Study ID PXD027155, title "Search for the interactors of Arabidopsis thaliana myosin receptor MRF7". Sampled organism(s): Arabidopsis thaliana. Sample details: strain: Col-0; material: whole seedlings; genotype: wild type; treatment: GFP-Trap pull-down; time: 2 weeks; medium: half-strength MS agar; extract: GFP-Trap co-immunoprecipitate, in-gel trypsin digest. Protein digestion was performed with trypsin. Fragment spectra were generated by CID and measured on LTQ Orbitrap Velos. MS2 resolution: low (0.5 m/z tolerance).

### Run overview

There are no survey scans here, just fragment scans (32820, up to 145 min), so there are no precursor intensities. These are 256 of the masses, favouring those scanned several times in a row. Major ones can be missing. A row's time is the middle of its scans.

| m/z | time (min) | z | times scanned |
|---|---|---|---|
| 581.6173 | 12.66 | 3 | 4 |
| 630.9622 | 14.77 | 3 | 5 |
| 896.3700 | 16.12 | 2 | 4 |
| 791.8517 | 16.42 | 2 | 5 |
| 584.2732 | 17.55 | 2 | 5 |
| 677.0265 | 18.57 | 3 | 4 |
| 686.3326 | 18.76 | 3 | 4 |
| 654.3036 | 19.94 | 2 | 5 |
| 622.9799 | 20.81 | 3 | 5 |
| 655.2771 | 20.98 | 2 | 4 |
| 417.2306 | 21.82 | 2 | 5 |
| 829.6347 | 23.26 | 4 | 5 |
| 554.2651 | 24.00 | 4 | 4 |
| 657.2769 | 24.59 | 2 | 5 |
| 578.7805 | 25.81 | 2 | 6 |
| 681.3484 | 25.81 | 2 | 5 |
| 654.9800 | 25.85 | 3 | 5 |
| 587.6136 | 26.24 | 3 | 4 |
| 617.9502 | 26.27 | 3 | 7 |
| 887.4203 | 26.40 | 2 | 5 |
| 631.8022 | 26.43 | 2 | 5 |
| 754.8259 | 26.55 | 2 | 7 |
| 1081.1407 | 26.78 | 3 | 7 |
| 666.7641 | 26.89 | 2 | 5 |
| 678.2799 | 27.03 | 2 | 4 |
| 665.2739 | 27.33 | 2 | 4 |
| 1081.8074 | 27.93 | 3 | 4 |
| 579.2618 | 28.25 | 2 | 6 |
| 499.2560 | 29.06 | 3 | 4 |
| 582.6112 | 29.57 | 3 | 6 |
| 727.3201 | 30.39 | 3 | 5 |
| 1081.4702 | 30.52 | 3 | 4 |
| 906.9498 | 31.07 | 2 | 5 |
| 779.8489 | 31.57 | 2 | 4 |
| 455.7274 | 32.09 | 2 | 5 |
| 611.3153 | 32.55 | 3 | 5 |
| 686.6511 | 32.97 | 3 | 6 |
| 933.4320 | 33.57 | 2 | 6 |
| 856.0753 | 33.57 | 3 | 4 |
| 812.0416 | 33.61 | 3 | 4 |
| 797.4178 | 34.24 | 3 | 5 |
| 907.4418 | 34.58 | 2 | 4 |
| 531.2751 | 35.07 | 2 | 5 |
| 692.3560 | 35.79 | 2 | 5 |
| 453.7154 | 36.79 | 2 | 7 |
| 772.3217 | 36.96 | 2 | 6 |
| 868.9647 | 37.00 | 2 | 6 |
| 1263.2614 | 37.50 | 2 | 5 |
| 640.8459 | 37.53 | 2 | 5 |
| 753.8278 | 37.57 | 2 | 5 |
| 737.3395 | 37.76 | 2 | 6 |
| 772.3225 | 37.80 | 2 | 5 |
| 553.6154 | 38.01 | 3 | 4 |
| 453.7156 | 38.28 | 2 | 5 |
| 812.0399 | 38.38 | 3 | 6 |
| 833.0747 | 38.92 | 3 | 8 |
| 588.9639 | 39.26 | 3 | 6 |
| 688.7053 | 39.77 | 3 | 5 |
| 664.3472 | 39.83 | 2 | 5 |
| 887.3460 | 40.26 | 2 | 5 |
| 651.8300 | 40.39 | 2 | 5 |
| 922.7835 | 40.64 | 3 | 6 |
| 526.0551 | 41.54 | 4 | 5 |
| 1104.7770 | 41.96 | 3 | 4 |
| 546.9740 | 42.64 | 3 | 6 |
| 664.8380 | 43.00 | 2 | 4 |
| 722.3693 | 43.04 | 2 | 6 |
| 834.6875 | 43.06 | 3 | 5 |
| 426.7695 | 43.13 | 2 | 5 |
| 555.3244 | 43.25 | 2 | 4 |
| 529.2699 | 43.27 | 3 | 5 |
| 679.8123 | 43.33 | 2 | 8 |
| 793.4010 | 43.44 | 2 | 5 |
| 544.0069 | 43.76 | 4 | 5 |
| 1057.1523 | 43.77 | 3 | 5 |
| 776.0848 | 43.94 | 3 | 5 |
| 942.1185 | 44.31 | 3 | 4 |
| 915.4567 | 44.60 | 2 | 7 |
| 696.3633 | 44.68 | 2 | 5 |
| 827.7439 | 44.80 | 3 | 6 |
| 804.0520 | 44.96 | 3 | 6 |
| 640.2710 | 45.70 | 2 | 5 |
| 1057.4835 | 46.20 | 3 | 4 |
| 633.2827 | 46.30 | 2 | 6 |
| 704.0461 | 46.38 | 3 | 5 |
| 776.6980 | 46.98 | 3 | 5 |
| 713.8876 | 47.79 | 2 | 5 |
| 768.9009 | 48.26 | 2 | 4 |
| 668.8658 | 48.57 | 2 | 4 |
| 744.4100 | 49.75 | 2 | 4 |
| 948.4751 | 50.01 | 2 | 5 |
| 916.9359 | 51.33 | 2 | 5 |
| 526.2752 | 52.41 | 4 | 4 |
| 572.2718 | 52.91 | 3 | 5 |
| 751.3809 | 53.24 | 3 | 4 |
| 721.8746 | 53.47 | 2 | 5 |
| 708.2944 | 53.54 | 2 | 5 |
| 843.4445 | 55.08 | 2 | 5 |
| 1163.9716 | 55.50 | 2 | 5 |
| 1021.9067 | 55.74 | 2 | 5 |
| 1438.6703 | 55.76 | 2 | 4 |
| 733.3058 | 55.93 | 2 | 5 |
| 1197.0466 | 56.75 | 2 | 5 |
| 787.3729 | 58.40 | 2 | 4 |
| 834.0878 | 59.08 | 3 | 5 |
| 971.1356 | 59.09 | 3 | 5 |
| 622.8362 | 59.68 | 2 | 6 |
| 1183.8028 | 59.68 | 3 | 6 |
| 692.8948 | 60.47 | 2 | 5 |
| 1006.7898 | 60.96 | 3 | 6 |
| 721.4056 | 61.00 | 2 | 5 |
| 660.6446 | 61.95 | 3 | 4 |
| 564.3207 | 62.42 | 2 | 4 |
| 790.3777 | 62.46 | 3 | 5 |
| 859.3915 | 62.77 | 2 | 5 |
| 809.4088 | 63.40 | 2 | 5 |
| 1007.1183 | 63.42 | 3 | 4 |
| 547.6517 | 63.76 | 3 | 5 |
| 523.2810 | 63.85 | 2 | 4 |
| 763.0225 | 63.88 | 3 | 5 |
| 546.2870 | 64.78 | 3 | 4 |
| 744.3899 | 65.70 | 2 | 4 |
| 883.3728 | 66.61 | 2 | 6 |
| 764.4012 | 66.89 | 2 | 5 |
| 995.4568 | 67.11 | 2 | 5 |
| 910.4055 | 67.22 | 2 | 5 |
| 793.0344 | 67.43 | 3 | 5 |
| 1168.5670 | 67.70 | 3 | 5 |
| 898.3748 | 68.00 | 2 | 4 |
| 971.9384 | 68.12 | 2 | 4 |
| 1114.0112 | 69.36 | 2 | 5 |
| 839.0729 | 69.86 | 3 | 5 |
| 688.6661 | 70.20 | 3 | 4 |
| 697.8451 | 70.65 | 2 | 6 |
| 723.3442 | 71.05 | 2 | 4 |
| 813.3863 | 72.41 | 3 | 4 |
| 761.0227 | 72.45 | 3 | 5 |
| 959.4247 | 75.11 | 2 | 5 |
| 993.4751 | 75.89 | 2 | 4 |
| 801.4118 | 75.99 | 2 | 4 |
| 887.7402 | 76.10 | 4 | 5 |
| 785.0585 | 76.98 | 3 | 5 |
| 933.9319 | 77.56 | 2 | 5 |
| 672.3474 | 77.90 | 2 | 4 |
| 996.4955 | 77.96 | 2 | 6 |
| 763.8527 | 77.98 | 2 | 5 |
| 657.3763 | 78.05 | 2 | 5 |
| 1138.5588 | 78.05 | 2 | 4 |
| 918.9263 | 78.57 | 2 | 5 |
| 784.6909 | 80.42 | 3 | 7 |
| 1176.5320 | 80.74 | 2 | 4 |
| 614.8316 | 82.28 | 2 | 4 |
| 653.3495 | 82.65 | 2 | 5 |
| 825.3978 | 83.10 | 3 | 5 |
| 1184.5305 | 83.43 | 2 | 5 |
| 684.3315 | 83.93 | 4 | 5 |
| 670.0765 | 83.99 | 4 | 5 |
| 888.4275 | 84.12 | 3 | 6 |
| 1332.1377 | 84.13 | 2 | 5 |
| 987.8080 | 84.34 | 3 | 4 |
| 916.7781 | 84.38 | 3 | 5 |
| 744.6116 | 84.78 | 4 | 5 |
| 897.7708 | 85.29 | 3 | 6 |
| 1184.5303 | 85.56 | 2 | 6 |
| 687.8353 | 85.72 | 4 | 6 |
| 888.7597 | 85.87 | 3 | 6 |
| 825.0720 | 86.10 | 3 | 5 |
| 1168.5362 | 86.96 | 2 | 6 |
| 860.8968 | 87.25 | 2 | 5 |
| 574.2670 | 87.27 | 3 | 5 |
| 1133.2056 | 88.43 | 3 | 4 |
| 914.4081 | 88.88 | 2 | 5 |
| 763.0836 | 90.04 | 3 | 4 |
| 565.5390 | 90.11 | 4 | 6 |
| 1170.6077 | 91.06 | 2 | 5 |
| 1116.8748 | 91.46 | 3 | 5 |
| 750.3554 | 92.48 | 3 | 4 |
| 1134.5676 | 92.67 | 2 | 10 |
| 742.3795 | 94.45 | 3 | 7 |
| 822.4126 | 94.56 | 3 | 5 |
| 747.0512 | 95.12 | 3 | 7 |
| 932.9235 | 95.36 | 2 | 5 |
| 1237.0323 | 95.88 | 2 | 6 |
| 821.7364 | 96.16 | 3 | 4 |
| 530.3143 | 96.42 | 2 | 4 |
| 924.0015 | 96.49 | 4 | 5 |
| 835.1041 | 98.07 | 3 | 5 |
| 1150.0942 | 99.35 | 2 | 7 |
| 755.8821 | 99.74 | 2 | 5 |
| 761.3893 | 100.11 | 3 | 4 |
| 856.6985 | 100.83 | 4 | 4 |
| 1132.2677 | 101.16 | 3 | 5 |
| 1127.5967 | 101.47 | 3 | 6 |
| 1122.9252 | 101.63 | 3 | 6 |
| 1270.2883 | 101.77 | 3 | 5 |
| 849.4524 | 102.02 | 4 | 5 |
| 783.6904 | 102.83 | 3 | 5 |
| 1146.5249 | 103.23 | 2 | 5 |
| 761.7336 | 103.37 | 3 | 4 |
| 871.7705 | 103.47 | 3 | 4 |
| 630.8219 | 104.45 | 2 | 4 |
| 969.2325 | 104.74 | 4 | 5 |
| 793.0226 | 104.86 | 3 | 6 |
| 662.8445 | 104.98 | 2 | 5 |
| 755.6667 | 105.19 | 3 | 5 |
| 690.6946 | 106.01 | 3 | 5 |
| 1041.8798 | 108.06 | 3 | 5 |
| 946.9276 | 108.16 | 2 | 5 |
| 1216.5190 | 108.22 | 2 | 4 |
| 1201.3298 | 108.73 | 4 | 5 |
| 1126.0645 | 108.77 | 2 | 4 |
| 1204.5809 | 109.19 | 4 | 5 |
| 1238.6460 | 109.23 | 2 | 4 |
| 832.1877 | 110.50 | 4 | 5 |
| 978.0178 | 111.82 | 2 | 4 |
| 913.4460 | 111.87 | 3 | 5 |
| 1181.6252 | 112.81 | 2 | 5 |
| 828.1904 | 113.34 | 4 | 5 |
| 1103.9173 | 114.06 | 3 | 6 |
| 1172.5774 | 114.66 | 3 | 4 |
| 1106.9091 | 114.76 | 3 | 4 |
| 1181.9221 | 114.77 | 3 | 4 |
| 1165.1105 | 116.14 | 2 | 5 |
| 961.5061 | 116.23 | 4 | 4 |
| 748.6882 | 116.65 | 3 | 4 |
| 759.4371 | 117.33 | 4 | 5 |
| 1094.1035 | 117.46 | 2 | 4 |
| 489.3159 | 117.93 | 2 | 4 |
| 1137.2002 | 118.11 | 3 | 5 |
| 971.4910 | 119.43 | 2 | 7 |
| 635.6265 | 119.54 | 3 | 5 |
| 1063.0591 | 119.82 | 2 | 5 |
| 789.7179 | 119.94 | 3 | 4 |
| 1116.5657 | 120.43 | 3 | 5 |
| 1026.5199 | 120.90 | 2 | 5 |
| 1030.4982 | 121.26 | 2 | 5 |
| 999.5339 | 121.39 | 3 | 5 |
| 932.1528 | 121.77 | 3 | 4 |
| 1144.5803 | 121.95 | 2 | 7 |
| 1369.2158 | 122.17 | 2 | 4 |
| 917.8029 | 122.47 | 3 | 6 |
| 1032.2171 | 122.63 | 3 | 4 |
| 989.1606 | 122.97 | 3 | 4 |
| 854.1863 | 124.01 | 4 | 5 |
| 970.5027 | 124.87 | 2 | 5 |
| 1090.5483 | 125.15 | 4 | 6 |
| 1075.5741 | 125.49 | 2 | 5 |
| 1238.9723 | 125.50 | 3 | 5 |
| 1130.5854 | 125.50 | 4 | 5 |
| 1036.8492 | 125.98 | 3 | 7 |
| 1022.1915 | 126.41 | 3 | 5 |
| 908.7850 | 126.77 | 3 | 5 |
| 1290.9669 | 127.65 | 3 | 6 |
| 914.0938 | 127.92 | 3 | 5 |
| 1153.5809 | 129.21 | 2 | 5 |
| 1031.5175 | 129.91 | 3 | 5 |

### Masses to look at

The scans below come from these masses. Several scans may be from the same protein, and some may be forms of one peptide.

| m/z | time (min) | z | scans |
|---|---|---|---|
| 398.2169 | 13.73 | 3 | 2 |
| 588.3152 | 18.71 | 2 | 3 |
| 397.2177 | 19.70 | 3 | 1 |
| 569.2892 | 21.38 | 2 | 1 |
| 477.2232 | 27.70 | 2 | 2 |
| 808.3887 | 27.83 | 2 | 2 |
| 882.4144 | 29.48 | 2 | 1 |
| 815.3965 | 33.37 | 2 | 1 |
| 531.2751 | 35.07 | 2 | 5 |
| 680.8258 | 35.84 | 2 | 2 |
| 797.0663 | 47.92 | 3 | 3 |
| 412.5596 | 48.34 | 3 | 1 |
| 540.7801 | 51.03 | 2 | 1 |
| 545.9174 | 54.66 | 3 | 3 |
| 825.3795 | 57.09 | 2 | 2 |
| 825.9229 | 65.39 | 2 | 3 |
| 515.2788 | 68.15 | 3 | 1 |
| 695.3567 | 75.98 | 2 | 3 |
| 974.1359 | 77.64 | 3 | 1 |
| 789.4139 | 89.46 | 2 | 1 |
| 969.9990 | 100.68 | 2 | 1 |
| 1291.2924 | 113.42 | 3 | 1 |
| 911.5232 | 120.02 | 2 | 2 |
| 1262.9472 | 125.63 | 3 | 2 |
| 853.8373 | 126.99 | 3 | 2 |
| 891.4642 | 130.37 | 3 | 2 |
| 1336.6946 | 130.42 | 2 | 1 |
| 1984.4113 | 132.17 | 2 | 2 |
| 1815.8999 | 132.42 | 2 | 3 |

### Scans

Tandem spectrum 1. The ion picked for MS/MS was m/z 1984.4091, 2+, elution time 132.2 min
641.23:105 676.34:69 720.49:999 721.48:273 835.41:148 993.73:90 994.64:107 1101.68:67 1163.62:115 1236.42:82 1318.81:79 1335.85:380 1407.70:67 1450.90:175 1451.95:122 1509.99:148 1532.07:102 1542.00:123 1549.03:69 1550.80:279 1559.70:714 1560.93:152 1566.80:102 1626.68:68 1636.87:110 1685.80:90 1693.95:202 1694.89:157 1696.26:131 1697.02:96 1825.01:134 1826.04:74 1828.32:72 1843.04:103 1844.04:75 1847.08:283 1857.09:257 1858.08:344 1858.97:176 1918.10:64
Assignment: YLGPFSGEPPSYLTGEFPGDYGWDTAGLSADPETFAR
Confidence: strong, 90%
Protein: a variant or close relative of Chlorophyll a-b binding protein 2, chloroplastic (LHCB1.1, P0CJ48)
Annotated peaks: {"720.49": "y(6)", "721.48": "y(6) isotope", "835.41": "y(7)", "993.73": "y(9)", "1163.62": "y(11)", "1318.81": "y(13)-NH3", "1335.85": "y(13)", "1450.90": "y(14)", "1451.95": "y(14) isotope", "1509.99": "b(14)", "1549.03": "b(15)-H2O", "1559.70": "y(29)(2+)", "1566.80": "b(15)", "1636.87": "y(15)", "1693.95": "y(16)", "1694.89": "y(16) isotope", "1696.26": "y(32)(2+) or b(16)", "1825.01": "b(17)-H2O", "1826.04": "b(17)-H2O isotope", "1843.04": "b(17)", "1844.04": "b(17) isotope", "1857.09": "y(17)", "1858.08": "y(17) isotope"}

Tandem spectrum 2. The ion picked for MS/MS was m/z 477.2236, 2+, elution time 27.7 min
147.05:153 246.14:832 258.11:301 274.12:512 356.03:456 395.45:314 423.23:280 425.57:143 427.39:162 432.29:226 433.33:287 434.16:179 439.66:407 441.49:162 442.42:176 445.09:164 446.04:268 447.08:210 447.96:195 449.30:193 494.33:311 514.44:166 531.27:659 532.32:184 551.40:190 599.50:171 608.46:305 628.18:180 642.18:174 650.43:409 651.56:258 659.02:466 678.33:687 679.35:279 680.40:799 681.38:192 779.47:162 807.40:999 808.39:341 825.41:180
Assignment: SSTM[+15.9949]PASTR
Confidence: very strong, 99%
Protein: Protein PSK SIMULATOR 1 (PSI1, Q9XID5)
Annotated peaks: {"147.05": "a(2)", "258.11": "b(3)-H2O", "423.23": "b(4)", "531.27": "y(5)", "532.32": "y(5) isotope", "678.33": "y(6)", "679.35": "y(6) isotope", "779.47": "y(7) or b(8)"}

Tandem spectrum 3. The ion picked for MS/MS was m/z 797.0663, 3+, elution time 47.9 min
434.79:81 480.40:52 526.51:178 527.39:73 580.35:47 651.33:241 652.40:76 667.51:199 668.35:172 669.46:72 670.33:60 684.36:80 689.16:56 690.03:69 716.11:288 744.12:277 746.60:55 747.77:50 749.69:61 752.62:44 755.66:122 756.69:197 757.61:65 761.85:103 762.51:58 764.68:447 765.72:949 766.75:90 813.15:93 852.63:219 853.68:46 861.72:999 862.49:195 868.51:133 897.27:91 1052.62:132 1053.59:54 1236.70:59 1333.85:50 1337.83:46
Assignment: AAPQDNAPPPPPPSPSPSPSPQGAK
Confidence: strong, 90%
Protein: Dicarboxylate transporter 2.1, chloroplastic (DIT2-1, Q9FMF7)
Annotated peaks: {"434.79": "y(9)(2+)", "580.35": "b(6)-NH3", "651.33": "b(7)-NH3", "652.40": "b(7)-NH3 isotope", "667.51": "y(14)(2+)", "684.36": "y(7)", "716.11": "y(15)(2+)", "752.62": "b(16)-H2O(2+)", "755.66": "y(16)-H2O(2+)", "761.85": "b(16)(2+)", "764.68": "y(16)(2+)", "813.15": "y(17)(2+)", "852.63": "y(18)-H2O(2+)", "861.72": "y(18)(2+)", "868.51": "y(9)", "897.27": "y(19)(2+)", "1052.62": "y(11)", "1053.59": "y(11) isotope", "1236.70": "y(13)", "1333.85": "y(14)", "1337.83": "b(14)"}

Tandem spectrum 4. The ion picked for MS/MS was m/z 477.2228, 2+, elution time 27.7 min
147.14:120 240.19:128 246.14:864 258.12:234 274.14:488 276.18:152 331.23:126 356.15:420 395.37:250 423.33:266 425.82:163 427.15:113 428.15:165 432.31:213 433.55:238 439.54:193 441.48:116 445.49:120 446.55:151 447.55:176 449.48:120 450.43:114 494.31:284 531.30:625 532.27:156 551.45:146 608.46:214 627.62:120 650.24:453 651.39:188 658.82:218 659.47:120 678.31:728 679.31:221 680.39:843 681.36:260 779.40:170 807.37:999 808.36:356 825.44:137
Assignment: SSTM[+15.9949]PASTR
Confidence: very strong, 99%
Protein: Protein PSK SIMULATOR 1 (PSI1, Q9XID5)
Annotated peaks: {"147.14": "a(2)", "258.12": "b(3)-H2O", "276.18": "b(3) or y(2)", "531.30": "y(5)", "532.27": "y(5) isotope", "678.31": "y(6)", "679.31": "y(6) isotope", "779.40": "y(7) or b(8)"}

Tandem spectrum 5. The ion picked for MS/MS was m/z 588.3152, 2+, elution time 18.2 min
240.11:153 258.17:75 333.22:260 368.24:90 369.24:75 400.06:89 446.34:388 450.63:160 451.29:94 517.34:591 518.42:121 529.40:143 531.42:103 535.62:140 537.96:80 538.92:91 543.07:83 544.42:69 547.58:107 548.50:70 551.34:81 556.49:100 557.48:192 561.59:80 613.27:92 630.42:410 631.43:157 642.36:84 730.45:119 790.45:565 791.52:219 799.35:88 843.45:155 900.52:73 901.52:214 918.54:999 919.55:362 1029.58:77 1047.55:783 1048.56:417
Assignment: KEQC[+57.0215]LALGTR
Confidence: very strong, 99%
Protein: Photosystem I reaction center subunit II-1, chloroplastic (psaD1, Q9S7H1) (or a close relative)
Annotated peaks: {"240.11": "b(2)-H2O", "333.22": "y(3)", "368.24": "b(3)-H2O", "446.34": "y(4)", "517.34": "y(5)", "518.42": "y(5) isotope", "630.42": "y(6)", "631.43": "y(6) isotope", "642.36": "b(5)-NH3", "730.45": "b(6)", "790.45": "y(7)", "791.52": "y(7) isotope", "843.45": "b(7)", "901.52": "y(8)-NH3", "918.54": "y(8)", "919.55": "y(8) isotope", "1029.58": "y(9)-H2O", "1047.55": "y(9)", "1048.56": "y(9) isotope"}

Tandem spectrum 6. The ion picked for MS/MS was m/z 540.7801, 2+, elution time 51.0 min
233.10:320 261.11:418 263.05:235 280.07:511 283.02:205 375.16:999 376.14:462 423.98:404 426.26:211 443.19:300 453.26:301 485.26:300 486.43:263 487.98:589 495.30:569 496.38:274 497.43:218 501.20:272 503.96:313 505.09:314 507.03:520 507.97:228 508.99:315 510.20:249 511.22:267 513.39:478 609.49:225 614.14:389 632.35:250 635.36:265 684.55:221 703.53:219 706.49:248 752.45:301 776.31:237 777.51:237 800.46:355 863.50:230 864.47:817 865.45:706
Assignment: TMAAIFAAER
Confidence: strong, 90%
Protein: Putative RRM-containing protein (BPL4, Q8L9M9)
Annotated peaks: {"233.10": "b(2)", "375.16": "y(3) or b(4)", "635.36": "b(6)", "706.49": "y(6) or b(7)", "777.51": "y(7)"}

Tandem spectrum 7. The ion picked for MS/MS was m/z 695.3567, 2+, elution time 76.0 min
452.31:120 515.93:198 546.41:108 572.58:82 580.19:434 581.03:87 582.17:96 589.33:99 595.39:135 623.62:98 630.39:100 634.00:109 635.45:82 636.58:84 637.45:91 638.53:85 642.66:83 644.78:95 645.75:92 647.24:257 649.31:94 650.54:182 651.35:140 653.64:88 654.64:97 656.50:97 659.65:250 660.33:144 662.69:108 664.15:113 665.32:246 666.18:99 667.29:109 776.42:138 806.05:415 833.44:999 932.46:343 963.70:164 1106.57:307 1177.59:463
Assignment: VIAC[+71.0371]VGETLEER
Confidence: strong, 90%
Protein: Triosephosphate isomerase, cytosolic (CTIMC, P48491)
Annotated peaks: {"546.41": "y(4)", "589.33": "y(10)(2+)", "630.39": "y(5)-NH3", "647.24": "y(5)", "776.42": "y(6)", "833.44": "y(7)", "932.46": "y(8)", "1106.57": "y(9)", "1177.59": "y(10)"}

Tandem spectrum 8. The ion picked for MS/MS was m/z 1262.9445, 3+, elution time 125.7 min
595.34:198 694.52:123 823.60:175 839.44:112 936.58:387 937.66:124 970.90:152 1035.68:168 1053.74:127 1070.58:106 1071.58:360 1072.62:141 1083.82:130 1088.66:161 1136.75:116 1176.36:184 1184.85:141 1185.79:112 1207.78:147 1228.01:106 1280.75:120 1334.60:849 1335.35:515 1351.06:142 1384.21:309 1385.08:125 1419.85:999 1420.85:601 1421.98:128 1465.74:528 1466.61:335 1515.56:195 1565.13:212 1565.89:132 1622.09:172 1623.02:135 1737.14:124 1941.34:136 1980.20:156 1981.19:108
Assignment: QEGSAADSDKVPTPVVIIDQDSDPDATVLEVTFGDR
Confidence: strong, 90%
Protein: ACT domain-containing protein ACR11 (ACR11, Q9FZ47)
Annotated peaks: {"595.34": "y(5)", "694.52": "y(6)", "823.60": "y(7)", "936.58": "y(8)", "937.66": "y(8) isotope", "1035.68": "y(9)", "1070.58": "b(11)-H2O", "1071.58": "b(11)-NH3", "1072.62": "b(11)-NH3 isotope", "1083.82": "b(21)(2+)", "1088.66": "b(11)", "1136.75": "y(10)", "1184.85": "b(23)(2+)", "1207.78": "y(11)", "1419.85": "y(13)", "1420.85": "y(13) isotope", "1465.74": "b(15)-NH3", "1466.61": "b(15)-NH3 isotope", "1565.13": "y(29)(2+)", "1622.09": "y(15) or y(30)(2+)", "1737.14": "y(33)(2+)"}

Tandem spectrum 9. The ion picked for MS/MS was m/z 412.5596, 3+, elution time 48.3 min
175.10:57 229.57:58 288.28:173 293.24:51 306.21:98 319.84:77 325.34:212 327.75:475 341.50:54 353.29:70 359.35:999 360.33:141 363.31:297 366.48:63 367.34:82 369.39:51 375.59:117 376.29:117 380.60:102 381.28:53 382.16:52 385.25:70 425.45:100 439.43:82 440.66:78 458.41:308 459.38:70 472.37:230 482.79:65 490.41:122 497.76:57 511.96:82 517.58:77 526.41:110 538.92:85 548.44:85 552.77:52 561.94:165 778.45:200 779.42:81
Assignment: TGLSVEKTGSTR
Confidence: strong, 90%
Protein: Alpha-galactosidase (Q9LIN8)
Annotated peaks: {"175.10": "y(1)", "325.34": "y(6)(2+)", "359.35": "b(4)", "360.33": "b(4) isotope", "363.31": "y(3)", "439.43": "y(8)(2+)", "458.41": "b(5)", "459.38": "b(5) isotope", "482.79": "y(9)(2+)", "778.45": "y(7)", "779.42": "y(7) isotope"}

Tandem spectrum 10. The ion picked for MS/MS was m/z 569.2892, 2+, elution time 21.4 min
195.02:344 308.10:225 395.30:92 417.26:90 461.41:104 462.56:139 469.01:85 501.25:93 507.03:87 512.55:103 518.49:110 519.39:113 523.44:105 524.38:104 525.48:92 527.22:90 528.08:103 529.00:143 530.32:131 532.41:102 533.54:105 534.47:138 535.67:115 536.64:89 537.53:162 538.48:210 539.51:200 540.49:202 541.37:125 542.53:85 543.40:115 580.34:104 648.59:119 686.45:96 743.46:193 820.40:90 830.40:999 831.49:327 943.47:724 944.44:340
Assignment: GHISYYVNGK
Confidence: very strong, 99%
Protein: Hydroxyacylglutathione hydrolase cytoplasmic (GLX2-2, O24496)
Annotated peaks: {"195.02": "b(2)", "308.10": "b(3)", "395.30": "b(4)", "417.26": "y(4)", "580.34": "y(5)", "743.46": "y(6)", "820.40": "b(7)", "830.40": "y(7)", "831.49": "y(7) isotope", "943.47": "y(8)", "944.44": "y(8) isotope"}

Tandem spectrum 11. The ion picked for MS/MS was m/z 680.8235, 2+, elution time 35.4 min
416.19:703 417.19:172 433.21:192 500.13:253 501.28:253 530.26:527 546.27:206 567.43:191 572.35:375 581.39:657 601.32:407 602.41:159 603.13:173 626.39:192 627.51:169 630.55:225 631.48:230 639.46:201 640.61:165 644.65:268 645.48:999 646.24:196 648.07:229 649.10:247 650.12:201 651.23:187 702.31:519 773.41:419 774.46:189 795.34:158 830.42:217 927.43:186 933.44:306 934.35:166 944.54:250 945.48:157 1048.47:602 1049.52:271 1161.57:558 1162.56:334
Assignment: VVIDC[+57.0215]ATANPDGK isolated at M+1
Confidence: moderate, 65%
Protein: ATP-citrate synthase alpha chain protein 1 (ACLA-1, Q9SGY2) (or a close relative), if the peptide is right
Annotated peaks: {"416.19": "y(4)", "417.19": "y(4) isotope", "530.26": "y(5)", "581.39": "y(11)(2+)", "601.32": "y(6)", "602.41": "y(6) isotope", "702.31": "y(7)", "773.41": "y(8)", "774.46": "y(8) isotope", "830.42": "b(8)", "927.43": "b(9)-NH3", "933.44": "y(9)", "934.35": "y(9) isotope", "944.54": "b(9)", "945.48": "b(9) isotope", "1048.47": "y(10)", "1049.52": "y(10) isotope", "1161.57": "y(11)", "1162.56": "y(11) isotope"}

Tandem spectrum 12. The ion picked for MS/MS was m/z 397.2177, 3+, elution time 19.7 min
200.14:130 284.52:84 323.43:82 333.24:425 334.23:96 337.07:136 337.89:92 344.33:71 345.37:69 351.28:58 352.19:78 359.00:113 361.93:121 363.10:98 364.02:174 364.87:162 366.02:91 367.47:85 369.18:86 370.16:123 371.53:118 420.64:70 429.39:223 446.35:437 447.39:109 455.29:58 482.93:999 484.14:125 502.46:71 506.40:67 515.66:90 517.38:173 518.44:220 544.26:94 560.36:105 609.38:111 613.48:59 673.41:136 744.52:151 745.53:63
Assignment: KEQC[+71.0371]LALGTR
Confidence: weak, 40%
Protein: Photosystem I reaction center subunit II-1, chloroplastic (psaD1, Q9S7H1) (or a close relative), if the peptide is right
Annotated peaks: {"333.24": "y(3)", "429.39": "b(7)(2+) or y(4)-NH3", "446.35": "y(4)", "447.39": "y(4) isotope", "517.38": "y(5)", "560.36": "b(4)", "613.48": "y(6)-NH3", "673.41": "b(5)", "744.52": "b(6)", "745.53": "b(6) isotope"}

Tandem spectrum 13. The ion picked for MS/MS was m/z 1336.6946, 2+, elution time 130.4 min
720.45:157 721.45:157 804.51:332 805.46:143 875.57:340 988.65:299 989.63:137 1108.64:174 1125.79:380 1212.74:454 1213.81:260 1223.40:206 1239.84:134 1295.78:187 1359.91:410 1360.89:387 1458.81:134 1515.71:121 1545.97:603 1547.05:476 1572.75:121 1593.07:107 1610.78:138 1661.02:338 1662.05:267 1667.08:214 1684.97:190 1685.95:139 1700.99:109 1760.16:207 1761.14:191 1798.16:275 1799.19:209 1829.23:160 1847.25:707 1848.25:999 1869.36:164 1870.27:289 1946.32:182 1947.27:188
Assignment: LNTEVLGVSVDSVFSHLAWVQTDR
Confidence: very strong, 99%
Protein: 2-Cys peroxiredoxin BAS1, chloroplastic (BAS1, Q96291) (or a close relative)
Annotated peaks: {"804.51": "y(6)", "805.46": "y(6) isotope", "875.57": "y(7)", "988.65": "y(8)", "989.63": "y(8) isotope", "1125.79": "y(9)", "1212.74": "y(10)", "1213.81": "y(10) isotope", "1223.40": "y(22)(2+)", "1295.78": "b(13)-H2O", "1359.91": "y(11)", "1360.89": "y(11) isotope", "1458.81": "y(12)", "1545.97": "y(13)", "1547.05": "y(13) isotope", "1661.02": "y(14)", "1662.05": "y(14) isotope", "1667.08": "b(16)-H2O", "1684.97": "b(16)", "1685.95": "b(16) isotope", "1760.16": "y(15)", "1761.14": "y(15) isotope", "1798.16": "b(17)", "1799.19": "b(17) isotope", "1829.23": "y(16)-H2O", "1847.25": "y(16)", "1848.25": "y(16) isotope", "1869.36": "b(18)", "1946.32": "y(17)", "1947.27": "y(17) isotope"}

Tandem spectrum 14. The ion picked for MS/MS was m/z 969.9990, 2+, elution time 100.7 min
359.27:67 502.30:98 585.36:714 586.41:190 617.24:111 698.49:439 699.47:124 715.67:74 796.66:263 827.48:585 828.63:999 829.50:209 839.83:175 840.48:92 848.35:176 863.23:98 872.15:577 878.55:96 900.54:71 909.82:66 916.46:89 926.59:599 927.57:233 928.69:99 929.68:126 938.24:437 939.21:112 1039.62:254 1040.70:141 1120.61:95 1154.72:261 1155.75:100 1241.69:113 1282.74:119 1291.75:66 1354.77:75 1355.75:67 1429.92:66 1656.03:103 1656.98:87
Assignment: PVSPEM[+15.9949]QDIVELPEIAR
Confidence: very strong, 99%
Protein: DM2 domain-containing protein (At2g14880, A0A5S9WY68)
Annotated peaks: {"359.27": "y(3)", "585.36": "y(5)", "586.41": "y(5) isotope", "698.49": "y(6)", "699.47": "y(6) isotope", "715.67": "y(12)(2+)", "827.48": "y(7)", "828.63": "y(14)(2+)", "863.23": "y(15)-H2O(2+)", "872.15": "y(15)(2+)", "900.54": "b(8)", "926.59": "y(8)", "927.57": "y(8) isotope", "1039.62": "y(9)", "1040.70": "y(9) isotope", "1154.72": "y(10)", "1155.75": "y(10) isotope", "1241.69": "b(11)", "1282.74": "y(11)", "1354.77": "b(12)", "1355.75": "b(12) isotope", "1429.92": "y(12)", "1656.03": "y(14)", "1656.98": "y(14) isotope"}

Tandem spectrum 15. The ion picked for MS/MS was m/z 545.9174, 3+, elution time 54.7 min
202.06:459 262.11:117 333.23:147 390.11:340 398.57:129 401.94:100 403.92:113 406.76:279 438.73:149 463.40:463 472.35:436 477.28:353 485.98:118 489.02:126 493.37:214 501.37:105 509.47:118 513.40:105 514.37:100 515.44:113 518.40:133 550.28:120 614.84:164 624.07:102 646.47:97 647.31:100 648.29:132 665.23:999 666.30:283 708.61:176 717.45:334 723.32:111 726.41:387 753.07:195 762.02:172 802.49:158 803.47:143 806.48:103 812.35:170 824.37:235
Assignment: LAWHSAGTFDC[+57.0215]QSR
Confidence: very strong, 99%
Protein: L-ascorbate peroxidase 1, cytosolic (APX1, Q05431)
Annotated peaks: {"262.11": "y(2)", "333.23": "y(5)(2+)", "390.11": "y(3)", "406.76": "y(6)(2+)", "485.98": "y(8)(2+) or b(9)(2+)", "550.28": "y(4)", "614.84": "b(11)-H2O(2+)", "648.29": "b(6)-H2O or y(5)-NH3", "665.23": "y(5)", "717.45": "y(12)-H2O(2+)", "723.32": "b(7)", "726.41": "y(12)(2+)", "762.02": "y(13)(2+)", "812.35": "y(6)", "824.37": "b(8)"}

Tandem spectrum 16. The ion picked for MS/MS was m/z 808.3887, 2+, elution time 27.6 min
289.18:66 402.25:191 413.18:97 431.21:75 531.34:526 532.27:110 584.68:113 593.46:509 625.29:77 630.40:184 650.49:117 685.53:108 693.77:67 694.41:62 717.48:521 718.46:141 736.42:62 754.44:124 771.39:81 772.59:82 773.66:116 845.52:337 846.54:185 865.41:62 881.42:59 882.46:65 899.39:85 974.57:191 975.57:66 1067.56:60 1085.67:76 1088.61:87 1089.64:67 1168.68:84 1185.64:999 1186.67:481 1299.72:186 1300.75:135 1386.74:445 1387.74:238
Assignment: TQSNPNEQSVELNR
Confidence: very strong, 99%
Protein: Photosystem II reaction center protein L (psbL, P60129)
Annotated peaks: {"402.25": "y(3)", "413.18": "b(4)-H2O", "431.21": "b(4)", "531.34": "y(4)", "532.27": "y(4) isotope", "593.46": "y(10)(2+)", "625.29": "b(6)-NH3", "630.40": "y(5)", "650.49": "y(11)(2+)", "693.77": "y(12)(2+)", "717.48": "y(6)", "718.46": "y(6) isotope", "754.44": "b(7)-NH3", "771.39": "b(7)", "845.52": "y(7)", "846.54": "y(7) isotope", "881.42": "b(8)-H2O", "882.46": "b(8)-NH3", "899.39": "b(8)", "974.57": "y(8)", "975.57": "y(8) isotope", "1067.56": "b(10)-H2O", "1085.67": "b(10)", "1088.61": "y(9)", "1089.64": "y(9) isotope", "1168.68": "y(10)-NH3", "1185.64": "y(10)", "1186.67": "y(10) isotope", "1299.72": "y(11)", "1300.75": "y(11) isotope", "1386.74": "y(12)", "1387.74": "y(12) isotope"}

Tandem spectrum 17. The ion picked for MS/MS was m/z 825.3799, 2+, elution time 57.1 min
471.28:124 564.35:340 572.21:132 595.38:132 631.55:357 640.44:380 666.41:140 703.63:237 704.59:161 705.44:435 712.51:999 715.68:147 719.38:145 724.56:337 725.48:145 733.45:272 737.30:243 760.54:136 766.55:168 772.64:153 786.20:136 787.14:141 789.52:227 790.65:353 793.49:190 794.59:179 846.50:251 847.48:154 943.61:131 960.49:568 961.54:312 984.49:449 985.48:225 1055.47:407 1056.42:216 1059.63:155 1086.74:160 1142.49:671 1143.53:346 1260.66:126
Assignment: LAWHSAGTFDC[+71.0371]QSR
Confidence: strong, 85%
Protein: L-ascorbate peroxidase 1, cytosolic (APX1, Q05431)
Annotated peaks: {"564.35": "y(4)", "595.38": "b(5)", "640.44": "y(11)(2+)", "666.41": "b(6)", "705.44": "b(7)-H2O", "733.45": "y(12)(2+)", "984.49": "y(8)", "985.48": "y(8) isotope", "1055.47": "y(9)", "1056.42": "y(9) isotope", "1142.49": "y(10)", "1143.53": "y(10) isotope", "1260.66": "b(11)"}

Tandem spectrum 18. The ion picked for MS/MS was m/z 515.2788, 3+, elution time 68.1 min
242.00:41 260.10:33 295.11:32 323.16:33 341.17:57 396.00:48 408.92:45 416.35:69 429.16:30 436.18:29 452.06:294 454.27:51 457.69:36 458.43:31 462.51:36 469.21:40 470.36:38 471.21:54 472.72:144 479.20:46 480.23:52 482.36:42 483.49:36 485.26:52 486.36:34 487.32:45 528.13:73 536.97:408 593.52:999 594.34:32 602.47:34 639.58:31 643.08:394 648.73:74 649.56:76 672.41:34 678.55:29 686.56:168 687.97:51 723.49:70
Assignment: DGSVLQLTAVDNRR
Confidence: strong, 90%
Protein: ATP-dependent zinc metalloprotease FTSH 5, chloroplastic (FTSH5, Q9FH02)
Annotated peaks: {"260.10": "b(3)", "341.17": "b(4)-H2O", "416.35": "y(7)(2+)", "452.06": "y(12)-H2O(3+)", "454.27": "b(5)-H2O", "472.72": "y(8)(2+)", "536.97": "y(9)(2+)", "593.52": "y(10)(2+)", "643.08": "y(11)(2+)", "686.56": "y(12)(2+)"}

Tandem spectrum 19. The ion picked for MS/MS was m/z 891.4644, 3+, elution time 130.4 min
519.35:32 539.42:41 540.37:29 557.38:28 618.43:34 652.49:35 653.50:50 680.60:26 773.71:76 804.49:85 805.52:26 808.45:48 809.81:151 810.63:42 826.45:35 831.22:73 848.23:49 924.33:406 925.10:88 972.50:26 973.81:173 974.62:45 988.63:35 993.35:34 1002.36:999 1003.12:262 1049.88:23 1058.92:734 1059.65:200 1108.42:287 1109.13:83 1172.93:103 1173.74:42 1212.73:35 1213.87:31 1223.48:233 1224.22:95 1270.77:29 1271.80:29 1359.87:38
The same neutral mass as scan 13, in a different charge state and at about the same time. Recurring here: scan 13's y(6), y(8), y(10), y(11) and y(22)(2+).
Assignment: LNTEVLGVSVDSVFSHLAWVQTDR
Confidence: very strong, 99%
Protein: 2-Cys peroxiredoxin BAS1, chloroplastic (BAS1, Q96291) (or a close relative)
Annotated peaks: {"519.35": "y(4)", "539.42": "b(5)-H2O", "557.38": "b(5)", "618.43": "y(5)", "652.49": "b(6)-H2O", "653.50": "b(6)-NH3", "680.60": "y(11)(2+)", "773.71": "y(13)(2+)", "804.49": "y(6)", "805.52": "y(6) isotope", "826.45": "b(8)", "831.22": "y(14)(2+)", "924.33": "y(16)(2+)", "973.81": "y(17)(2+)", "988.63": "y(8)", "1002.36": "y(18)(2+)", "1058.92": "y(19)(2+)", "1108.42": "y(20)(2+)", "1172.93": "y(21)(2+)", "1212.73": "y(10)", "1213.87": "y(10) isotope", "1223.48": "y(22)(2+)", "1359.87": "y(11)"}

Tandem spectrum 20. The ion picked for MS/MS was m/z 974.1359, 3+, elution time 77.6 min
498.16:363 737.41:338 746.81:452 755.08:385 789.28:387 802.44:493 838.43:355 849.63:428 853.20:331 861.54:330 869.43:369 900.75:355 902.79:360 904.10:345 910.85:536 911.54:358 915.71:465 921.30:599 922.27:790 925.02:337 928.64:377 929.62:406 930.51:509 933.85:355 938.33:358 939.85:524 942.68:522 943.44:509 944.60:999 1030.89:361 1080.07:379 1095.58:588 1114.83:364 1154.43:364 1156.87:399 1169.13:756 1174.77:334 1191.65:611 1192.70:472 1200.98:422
Assignment: unknown

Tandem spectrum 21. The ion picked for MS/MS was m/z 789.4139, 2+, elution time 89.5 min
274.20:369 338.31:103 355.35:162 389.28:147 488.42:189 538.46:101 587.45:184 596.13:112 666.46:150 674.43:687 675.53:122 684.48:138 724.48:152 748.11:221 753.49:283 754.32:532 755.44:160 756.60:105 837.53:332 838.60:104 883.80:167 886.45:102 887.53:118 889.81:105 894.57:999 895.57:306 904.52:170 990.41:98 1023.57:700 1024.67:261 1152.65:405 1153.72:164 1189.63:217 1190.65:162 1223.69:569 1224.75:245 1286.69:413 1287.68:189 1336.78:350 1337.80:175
Assignment: QLIAEEGYSVVDVR
Confidence: very strong, 99%
Protein: Rhodanese-like domain-containing protein 9, chloroplastic (STR9, O48529)
Annotated peaks: {"274.20": "y(2)", "338.31": "b(3)-NH3", "355.35": "b(3)", "389.28": "y(3)", "488.42": "y(4)", "538.46": "b(5)-NH3", "587.45": "y(5)", "666.46": "b(6)-H2O", "674.43": "y(6)", "675.53": "y(6) isotope", "684.48": "b(6)", "724.48": "b(7)-NH3", "837.53": "y(7)", "838.60": "y(7) isotope", "886.45": "b(8)-H2O", "887.53": "b(8)-NH3", "894.57": "y(8)", "895.57": "y(8) isotope", "904.52": "b(8)", "1023.57": "y(9)", "1024.67": "y(9) isotope", "1152.65": "y(10)", "1153.72": "y(10) isotope", "1189.63": "b(11)", "1190.65": "b(11) isotope", "1223.69": "y(11)", "1224.75": "y(11) isotope", "1286.69": "b(12)-H2O", "1336.78": "y(12)", "1337.80": "y(12) isotope"}

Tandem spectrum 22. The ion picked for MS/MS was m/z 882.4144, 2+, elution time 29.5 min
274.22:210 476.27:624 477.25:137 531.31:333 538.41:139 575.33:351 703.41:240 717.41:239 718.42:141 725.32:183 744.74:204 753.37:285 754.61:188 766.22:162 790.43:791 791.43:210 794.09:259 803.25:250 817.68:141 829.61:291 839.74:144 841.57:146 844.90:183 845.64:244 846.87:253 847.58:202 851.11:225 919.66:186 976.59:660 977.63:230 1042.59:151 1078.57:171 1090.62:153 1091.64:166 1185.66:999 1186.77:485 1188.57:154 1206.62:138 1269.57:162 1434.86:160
Assignment: M[+15.9949]TQSNPNEQSVELNR isolated at M+1
Confidence: weak, 50%
Protein: Photosystem II reaction center protein L (psbL, P60129), if the peptide is right
Annotated peaks: {"531.31": "y(4)", "717.41": "y(6)", "718.42": "y(6) isotope", "845.64": "y(7)", "1185.66": "y(10)", "1186.77": "y(10) isotope"}

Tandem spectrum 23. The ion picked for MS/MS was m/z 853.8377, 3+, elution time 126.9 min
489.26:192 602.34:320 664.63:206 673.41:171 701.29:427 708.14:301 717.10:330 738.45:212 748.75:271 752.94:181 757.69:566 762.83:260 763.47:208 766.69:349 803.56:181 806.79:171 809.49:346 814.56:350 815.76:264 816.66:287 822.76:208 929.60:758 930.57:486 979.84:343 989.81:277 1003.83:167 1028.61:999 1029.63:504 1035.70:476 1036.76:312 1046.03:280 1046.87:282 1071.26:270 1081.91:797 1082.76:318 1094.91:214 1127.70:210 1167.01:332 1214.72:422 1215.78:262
Assignment: LNGIALRVPTPNVSVVDLVINVEK
Confidence: very strong, 99%
Protein: Glyceraldehyde-3-phosphate dehydrogenase GAPB, chloroplastic (GAPB, P25857)
Annotated peaks: {"489.26": "y(4)", "602.34": "y(5)", "664.63": "b(13)-H2O(2+)", "673.41": "b(13)(2+)", "701.29": "y(6)", "717.10": "b(14)(2+)", "738.45": "b(7)", "762.83": "y(14)(2+)", "766.69": "b(15)(2+)", "814.56": "y(7)", "929.60": "y(8)", "930.57": "y(8) isotope", "979.84": "b(19)(2+)", "989.81": "y(18)(2+)", "1028.61": "y(9)", "1029.63": "y(9) isotope", "1035.70": "b(10)", "1036.76": "b(10) isotope", "1046.03": "y(19)(2+)", "1081.91": "y(20)(2+)", "1127.70": "y(10)", "1167.01": "y(22)(2+)", "1214.72": "y(11)", "1215.78": "y(11) isotope"}

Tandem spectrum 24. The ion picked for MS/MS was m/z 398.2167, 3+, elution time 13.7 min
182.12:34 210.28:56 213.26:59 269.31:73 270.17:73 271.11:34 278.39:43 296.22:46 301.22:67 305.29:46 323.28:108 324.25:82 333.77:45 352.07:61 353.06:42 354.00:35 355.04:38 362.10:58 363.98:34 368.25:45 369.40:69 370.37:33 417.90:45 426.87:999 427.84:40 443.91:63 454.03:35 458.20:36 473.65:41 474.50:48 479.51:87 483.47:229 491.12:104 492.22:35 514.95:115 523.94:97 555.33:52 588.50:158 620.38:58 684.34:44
Assignment: QVIPAEEHAAK
Confidence: very strong, 99%
Protein: Carboxyvinyl-carboxyphosphonate phosphorylmutase, chloroplastic (At1g77060, O49290)
Annotated peaks: {"278.39": "y(5)(2+)", "323.28": "b(3)-H2O", "426.87": "y(8)(2+)", "479.51": "b(9)-H2O(2+)", "483.47": "y(9)(2+)", "514.95": "b(10)-H2O(2+)", "523.94": "b(10)(2+) or y(10)-H2O(2+)", "555.33": "y(5)", "684.34": "y(6)"}

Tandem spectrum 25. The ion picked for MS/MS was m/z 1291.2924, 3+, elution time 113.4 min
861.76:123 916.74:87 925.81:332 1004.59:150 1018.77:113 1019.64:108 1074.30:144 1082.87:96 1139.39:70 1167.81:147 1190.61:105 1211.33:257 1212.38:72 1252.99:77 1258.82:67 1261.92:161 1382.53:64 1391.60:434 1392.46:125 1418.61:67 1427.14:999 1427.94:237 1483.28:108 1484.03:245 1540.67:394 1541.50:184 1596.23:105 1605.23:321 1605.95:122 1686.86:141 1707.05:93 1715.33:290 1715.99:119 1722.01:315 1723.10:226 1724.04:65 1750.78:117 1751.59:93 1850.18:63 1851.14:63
Assignment: LEEAGYENIAC[+57.0215]VTSGLQ[+0.9840]SVKPGTFESVGSTELQNAGK
Confidence: weak, 60%
Other possibilities: LEEAGYEN[+0.9840]IAC[+57.0215]VTSGLQSVKPGTFESVGSTELQNAGK [very weak, 15%]
Same sequence; the site is what is uncertain.
Protein: Rhodanese-like domain-containing protein 9, chloroplastic (STR9, O48529), if the peptide is right
Annotated peaks under the best match: {"861.76": "y(17)(2+)", "916.74": "y(18)-H2O(2+)", "925.81": "y(18)(2+)", "1004.59": "y(10)", "1018.77": "y(20)(2+)", "1074.30": "y(21)-H2O(2+)", "1167.81": "y(34)(3+)", "1190.61": "y(12)", "1391.60": "y(27)(2+)", "1418.61": "y(28)-H2O(2+)", "1427.14": "y(28)(2+)", "1484.03": "y(29)(2+)", "1540.67": "y(30)(2+)", "1605.23": "y(31)(2+)", "1686.86": "y(32)(2+)", "1715.33": "y(33)(2+)", "1722.01": "y(17)", "1723.10": "y(17) isotope", "1750.78": "y(34)(2+)", "1850.18": "y(18)", "1851.14": "y(18) isotope"}

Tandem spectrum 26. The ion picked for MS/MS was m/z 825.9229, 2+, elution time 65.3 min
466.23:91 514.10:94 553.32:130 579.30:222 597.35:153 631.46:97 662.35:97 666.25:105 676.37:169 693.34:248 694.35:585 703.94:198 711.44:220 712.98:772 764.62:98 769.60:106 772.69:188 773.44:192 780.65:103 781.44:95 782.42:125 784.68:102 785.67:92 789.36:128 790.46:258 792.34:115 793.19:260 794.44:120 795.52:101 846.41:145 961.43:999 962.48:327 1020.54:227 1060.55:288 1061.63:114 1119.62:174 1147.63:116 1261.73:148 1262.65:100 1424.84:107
Assignment: IIYGGSVN[+0.9840]GGNSAELAK
Confidence: strong, 95%
Protein: Triosephosphate isomerase, chloroplastic (TIM, Q9SKP6)
Annotated peaks: {"631.46": "y(14)(2+)", "662.35": "a(7)", "703.94": "y(15)-H2O(2+)", "712.98": "y(15)(2+)", "769.60": "y(16)(2+)", "789.36": "y(8)", "846.41": "y(9)", "961.43": "y(10)", "962.48": "y(10) isotope", "1060.55": "y(11)", "1061.63": "y(11) isotope", "1147.63": "y(12)", "1261.73": "y(14)", "1262.65": "y(14) isotope"}

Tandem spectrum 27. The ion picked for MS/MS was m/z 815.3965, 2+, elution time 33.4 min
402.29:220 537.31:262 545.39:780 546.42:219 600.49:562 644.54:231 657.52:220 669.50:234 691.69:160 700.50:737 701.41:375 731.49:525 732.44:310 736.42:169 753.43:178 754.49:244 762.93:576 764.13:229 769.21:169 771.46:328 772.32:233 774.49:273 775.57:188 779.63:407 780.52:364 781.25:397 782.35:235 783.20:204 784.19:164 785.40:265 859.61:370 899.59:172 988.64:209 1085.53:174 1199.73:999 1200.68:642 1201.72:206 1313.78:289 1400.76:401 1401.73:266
Compared with scan 16, the neutral mass is about 14.02 Da heavier. Shared peaks include scan 16's b(7), b(8), b(10) and y(3). Moved by the same mass: that scan's y(4) to 545.39, y(5) to 644.54, y(6) to 731.49, y(7) to 859.61, y(8) to 988.64.
Assignment: TQSNPNEQSVE[+14.0157]LNR
Confidence: strong, 90%
Protein: Photosystem II reaction center protein L (psbL, P60129)
Annotated peaks: {"402.29": "y(3)", "545.39": "y(4)", "546.42": "y(4) isotope", "600.49": "y(10)(2+)", "644.54": "y(5)", "657.52": "y(11)(2+)", "731.49": "y(6)", "732.44": "y(6) isotope", "753.43": "b(7)-H2O", "754.49": "b(7)-NH3", "771.46": "b(7)", "859.61": "y(7)", "899.59": "b(8)", "988.64": "y(8)", "1085.53": "b(10)", "1199.73": "y(10)", "1200.68": "y(10) isotope", "1313.78": "y(11)", "1400.76": "y(12)", "1401.73": "y(12) isotope"}

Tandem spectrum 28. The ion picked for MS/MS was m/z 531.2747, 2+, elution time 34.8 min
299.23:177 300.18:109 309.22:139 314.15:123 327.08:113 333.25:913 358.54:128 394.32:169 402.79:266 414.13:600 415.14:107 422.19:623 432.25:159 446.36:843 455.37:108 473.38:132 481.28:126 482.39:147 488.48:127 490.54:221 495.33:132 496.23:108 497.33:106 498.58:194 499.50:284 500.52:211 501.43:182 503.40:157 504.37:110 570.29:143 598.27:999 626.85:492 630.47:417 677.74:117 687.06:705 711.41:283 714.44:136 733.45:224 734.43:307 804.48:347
Relative to scan 5, this peptide measures about 114.08 Da lighter. Shared peaks include that scan's y(3), y(4) and y(6). Moved by the same mass: that scan's y(8) to 804.48 (y(7) here).
Assignment: EQC[+71.0371]LALGTR
Confidence: strong, 90%
Protein: Photosystem I reaction center subunit II-1, chloroplastic (psaD1, Q9S7H1) (or a close relative)
Annotated peaks: {"333.25": "y(3)", "402.79": "y(7)(2+)", "414.13": "b(3)-H2O", "432.25": "b(3)", "446.36": "y(4)", "630.47": "y(6)", "711.41": "b(6)-H2O", "804.48": "y(7)"}

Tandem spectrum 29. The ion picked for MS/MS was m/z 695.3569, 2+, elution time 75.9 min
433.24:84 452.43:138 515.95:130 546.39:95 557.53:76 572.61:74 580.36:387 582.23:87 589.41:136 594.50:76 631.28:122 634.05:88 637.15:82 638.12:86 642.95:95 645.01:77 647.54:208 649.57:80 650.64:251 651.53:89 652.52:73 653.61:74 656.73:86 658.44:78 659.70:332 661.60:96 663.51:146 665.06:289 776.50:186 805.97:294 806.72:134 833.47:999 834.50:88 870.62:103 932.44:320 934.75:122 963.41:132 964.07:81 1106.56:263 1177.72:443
Same precursor as scan 7 and at about the same time. The peaks in common include that scan's y(4), y(5), y(6), y(7), y(8), y(9), y(10) and y(10)(2+).
Assignment: VIAC[+71.0371]VGETLEER
Confidence: strong, 90%
Protein: Triosephosphate isomerase, cytosolic (CTIMC, P48491)
Annotated peaks: {"433.24": "y(3)", "546.39": "y(4)", "557.53": "b(5)", "580.36": "y(10)-H2O(2+)", "589.41": "y(10)(2+)", "647.54": "y(5)", "776.50": "y(6)", "833.47": "y(7)", "834.50": "y(7) isotope", "932.44": "y(8)", "1106.56": "y(9)", "1177.72": "y(10)"}

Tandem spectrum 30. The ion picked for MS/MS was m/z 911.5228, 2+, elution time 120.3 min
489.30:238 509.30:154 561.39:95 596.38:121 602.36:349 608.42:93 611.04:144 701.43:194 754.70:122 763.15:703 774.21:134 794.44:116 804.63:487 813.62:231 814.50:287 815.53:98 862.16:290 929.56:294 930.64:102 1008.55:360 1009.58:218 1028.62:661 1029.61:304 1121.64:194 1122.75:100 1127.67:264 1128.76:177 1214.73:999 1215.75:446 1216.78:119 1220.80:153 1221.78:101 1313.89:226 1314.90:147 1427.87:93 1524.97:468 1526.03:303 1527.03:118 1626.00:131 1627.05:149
Relative to scan 23, the neutral mass is about 737.46 Da lighter. Recurring here: that scan's y(5), y(6), y(7), y(8), y(9), y(10), y(11) and y(14)(2+).
Assignment: VPTPNVSVVDLVINVEK
Confidence: very strong, 99%
Protein: Glyceraldehyde-3-phosphate dehydrogenase GAPB, chloroplastic (GAPB, P25857)
Annotated peaks: {"489.30": "y(4)", "509.30": "b(5)", "602.36": "y(5)", "608.42": "b(6)", "701.43": "y(6)", "763.15": "y(14)(2+)", "794.44": "b(8)", "804.63": "y(15)-H2O(2+)", "813.62": "y(15)(2+)", "814.50": "y(7)", "815.53": "y(7) isotope", "862.16": "y(16)(2+)", "929.56": "y(8)", "930.64": "y(8) isotope", "1008.55": "b(10)", "1009.58": "b(10) isotope", "1028.62": "y(9)", "1029.61": "y(9) isotope", "1121.64": "b(11)", "1122.75": "b(11) isotope", "1127.67": "y(10)", "1128.76": "y(10) isotope", "1214.73": "y(11)", "1215.75": "y(11) isotope", "1220.80": "b(12)", "1221.78": "b(12) isotope", "1313.89": "y(12)", "1314.90": "y(12) isotope", "1427.87": "y(13)", "1524.97": "y(14)", "1526.03": "y(14) isotope", "1626.00": "y(15)", "1627.05": "y(15) isotope"}

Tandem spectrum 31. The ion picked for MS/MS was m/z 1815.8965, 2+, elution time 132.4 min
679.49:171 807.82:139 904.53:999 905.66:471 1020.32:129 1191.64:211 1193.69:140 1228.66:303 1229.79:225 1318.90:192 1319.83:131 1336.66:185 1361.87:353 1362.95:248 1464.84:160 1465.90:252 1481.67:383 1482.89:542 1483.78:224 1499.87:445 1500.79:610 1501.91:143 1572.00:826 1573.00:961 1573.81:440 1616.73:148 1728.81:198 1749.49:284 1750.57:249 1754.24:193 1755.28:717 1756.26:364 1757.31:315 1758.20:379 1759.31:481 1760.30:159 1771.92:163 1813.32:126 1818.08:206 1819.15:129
Assignment: VAGNGPLGEAEDLLYPGGSFDPLGLATDPEAFAELK
Confidence: strong, 90%
Protein: Chlorophyll a-b binding protein 2, chloroplastic (LHCB1.1, P0CJ48) (or a close relative)
Annotated peaks: {"807.82": "y(7)", "904.53": "y(8)", "905.66": "y(8) isotope", "1191.64": "y(11)", "1318.90": "b(14)-H2O or y(25)(2+)", "1336.66": "b(14)", "1361.87": "y(13)", "1362.95": "y(13) isotope", "1482.89": "b(15)-NH3", "1483.78": "b(15)-NH3 isotope", "1499.87": "b(15)", "1572.00": "y(15)", "1573.00": "y(15) isotope"}

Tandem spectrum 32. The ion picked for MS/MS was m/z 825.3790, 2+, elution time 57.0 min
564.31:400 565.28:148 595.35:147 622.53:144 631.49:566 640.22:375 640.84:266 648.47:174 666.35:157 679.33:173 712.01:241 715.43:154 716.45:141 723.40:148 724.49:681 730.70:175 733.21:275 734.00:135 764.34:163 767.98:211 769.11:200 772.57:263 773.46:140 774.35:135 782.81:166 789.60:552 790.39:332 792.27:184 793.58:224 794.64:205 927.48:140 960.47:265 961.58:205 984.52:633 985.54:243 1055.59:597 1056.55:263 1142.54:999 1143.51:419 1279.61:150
Same precursor as scan 17 and at about the same time. Recurring here: that scan's b(5), b(6), y(4), y(8), y(9), y(10) and y(11)(2+).
Assignment: LAWHSAGTFDC[+71.0371]QSR
Confidence: moderate, 70%
Protein: L-ascorbate peroxidase 1, cytosolic (APX1, Q05431), if the peptide is right
Annotated peaks: {"564.31": "y(4)", "565.28": "y(4) isotope", "595.35": "b(5)", "640.22": "y(11)(2+)", "648.47": "b(6)-H2O", "666.35": "b(6)", "679.33": "y(5)", "723.40": "b(7)", "927.48": "y(7)", "984.52": "y(8)", "985.54": "y(8) isotope", "1055.59": "y(9)", "1056.55": "y(9) isotope", "1142.54": "y(10)", "1143.51": "y(10) isotope", "1279.61": "y(11)"}

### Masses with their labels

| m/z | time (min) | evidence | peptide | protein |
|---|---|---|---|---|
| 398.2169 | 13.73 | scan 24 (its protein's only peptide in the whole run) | QVIPAEEHAAK | At1g77060 (rests on one peptide) |
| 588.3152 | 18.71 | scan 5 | KEQC[+57.0215]LALGTR | psaD1 (or a close relative) |
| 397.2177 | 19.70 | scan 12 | KEQC[+71.0371]LALGTR (only a guess) | psaD1 (or a close relative), if the peptide is right |
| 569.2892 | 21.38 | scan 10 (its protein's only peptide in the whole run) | GHISYYVNGK | GLX2-2 (rests on one peptide) |
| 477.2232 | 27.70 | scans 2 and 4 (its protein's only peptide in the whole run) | SSTM[+15.9949]PASTR | PSI1 (rests on one peptide) |
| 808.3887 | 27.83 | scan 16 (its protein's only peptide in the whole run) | TQSNPNEQSVELNR | psbL (rests on one peptide) |
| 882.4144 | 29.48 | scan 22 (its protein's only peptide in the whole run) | M[+15.9949]TQSNPNEQSVELNR isolated at M+1 (uncertain) | psbL, if the peptide is right (rests on one peptide) |
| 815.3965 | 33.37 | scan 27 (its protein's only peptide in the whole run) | TQSNPNEQSVE[+14.0157]LNR | psbL (rests on one peptide) |
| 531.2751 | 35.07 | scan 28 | EQC[+71.0371]LALGTR | psaD1 (or a close relative) |
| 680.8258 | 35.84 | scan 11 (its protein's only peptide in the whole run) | VVIDC[+57.0215]ATANPDGK isolated at M+1 (uncertain) | ACLA-1 (or a close relative), if the peptide is right (rests on one peptide) |
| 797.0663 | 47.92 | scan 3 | AAPQDNAPPPPPPSPSPSPSPQGAK | DIT2-1 |
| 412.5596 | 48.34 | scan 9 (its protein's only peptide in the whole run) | TGLSVEKTGSTR | Alpha-galactosidase (Q9LIN8) (rests on one peptide) |
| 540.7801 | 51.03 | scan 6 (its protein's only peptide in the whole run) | TMAAIFAAER | BPL4 (rests on one peptide) |
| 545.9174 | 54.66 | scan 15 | LAWHSAGTFDC[+57.0215]QSR | APX1 |
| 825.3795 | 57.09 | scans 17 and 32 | LAWHSAGTFDC[+71.0371]QSR | APX1 |
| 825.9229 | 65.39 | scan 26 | IIYGGSVN[+0.9840]GGNSAELAK | TIM |
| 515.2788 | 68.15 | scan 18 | DGSVLQLTAVDNRR | FTSH5 |
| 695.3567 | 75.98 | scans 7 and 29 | VIAC[+71.0371]VGETLEER | CTIMC |
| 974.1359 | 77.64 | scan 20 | unassigned | - |
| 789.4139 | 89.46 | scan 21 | QLIAEEGYSVVDVR | STR9 |
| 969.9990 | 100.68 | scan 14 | PVSPEM[+15.9949]QDIVELPEIAR | DM2 domain-containing protein (A0A5S9WY68) |
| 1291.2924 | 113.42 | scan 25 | LEEAGYENIAC[+57.0215]VTSGLQ[+0.9840]SVKPGTFESVGSTELQNAGK (uncertain) | STR9, if the peptide is right |
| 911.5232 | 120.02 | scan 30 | VPTPNVSVVDLVINVEK | GAPB |
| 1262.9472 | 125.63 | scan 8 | QEGSAADSDKVPTPVVIIDQDSDPDATVLEVTFGDR | ACR11 |
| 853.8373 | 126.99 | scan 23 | LNGIALRVPTPNVSVVDLVINVEK | GAPB |
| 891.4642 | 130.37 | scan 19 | LNTEVLGVSVDSVFSHLAWVQTDR | BAS1 (or a close relative) |
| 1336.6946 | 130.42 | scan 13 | LNTEVLGVSVDSVFSHLAWVQTDR | BAS1 (or a close relative) |
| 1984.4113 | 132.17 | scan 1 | YLGPFSGEPPSYLTGEFPGDYGWDTAGLSADPETFAR | a variant or close relative of LHCB1.1 |
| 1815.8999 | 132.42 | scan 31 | VAGNGPLGEAEDLLYPGGSFDPLGLATDPEAFAELK | LHCB1.1 (or a close relative) |

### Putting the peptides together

- Scans 1 and 31: 2 peptides of Chlorophyll a-b binding protein 2, chloroplastic (LHCB1.1, P0CJ48) or of its close relatives.
- Scans 5 and 28: 2 peptides of Photosystem I reaction center subunit II-1, chloroplastic (psaD1, Q9S7H1). These scans cover residues 132-141 of its 208 residues. Each could also come from a close relative. Scan 12 may belong here too.
- Scans 23 and 30: 2 peptides of Glyceraldehyde-3-phosphate dehydrogenase GAPB, chloroplastic (GAPB, P25857). These scans cover residues 310-333 of its 447 residues.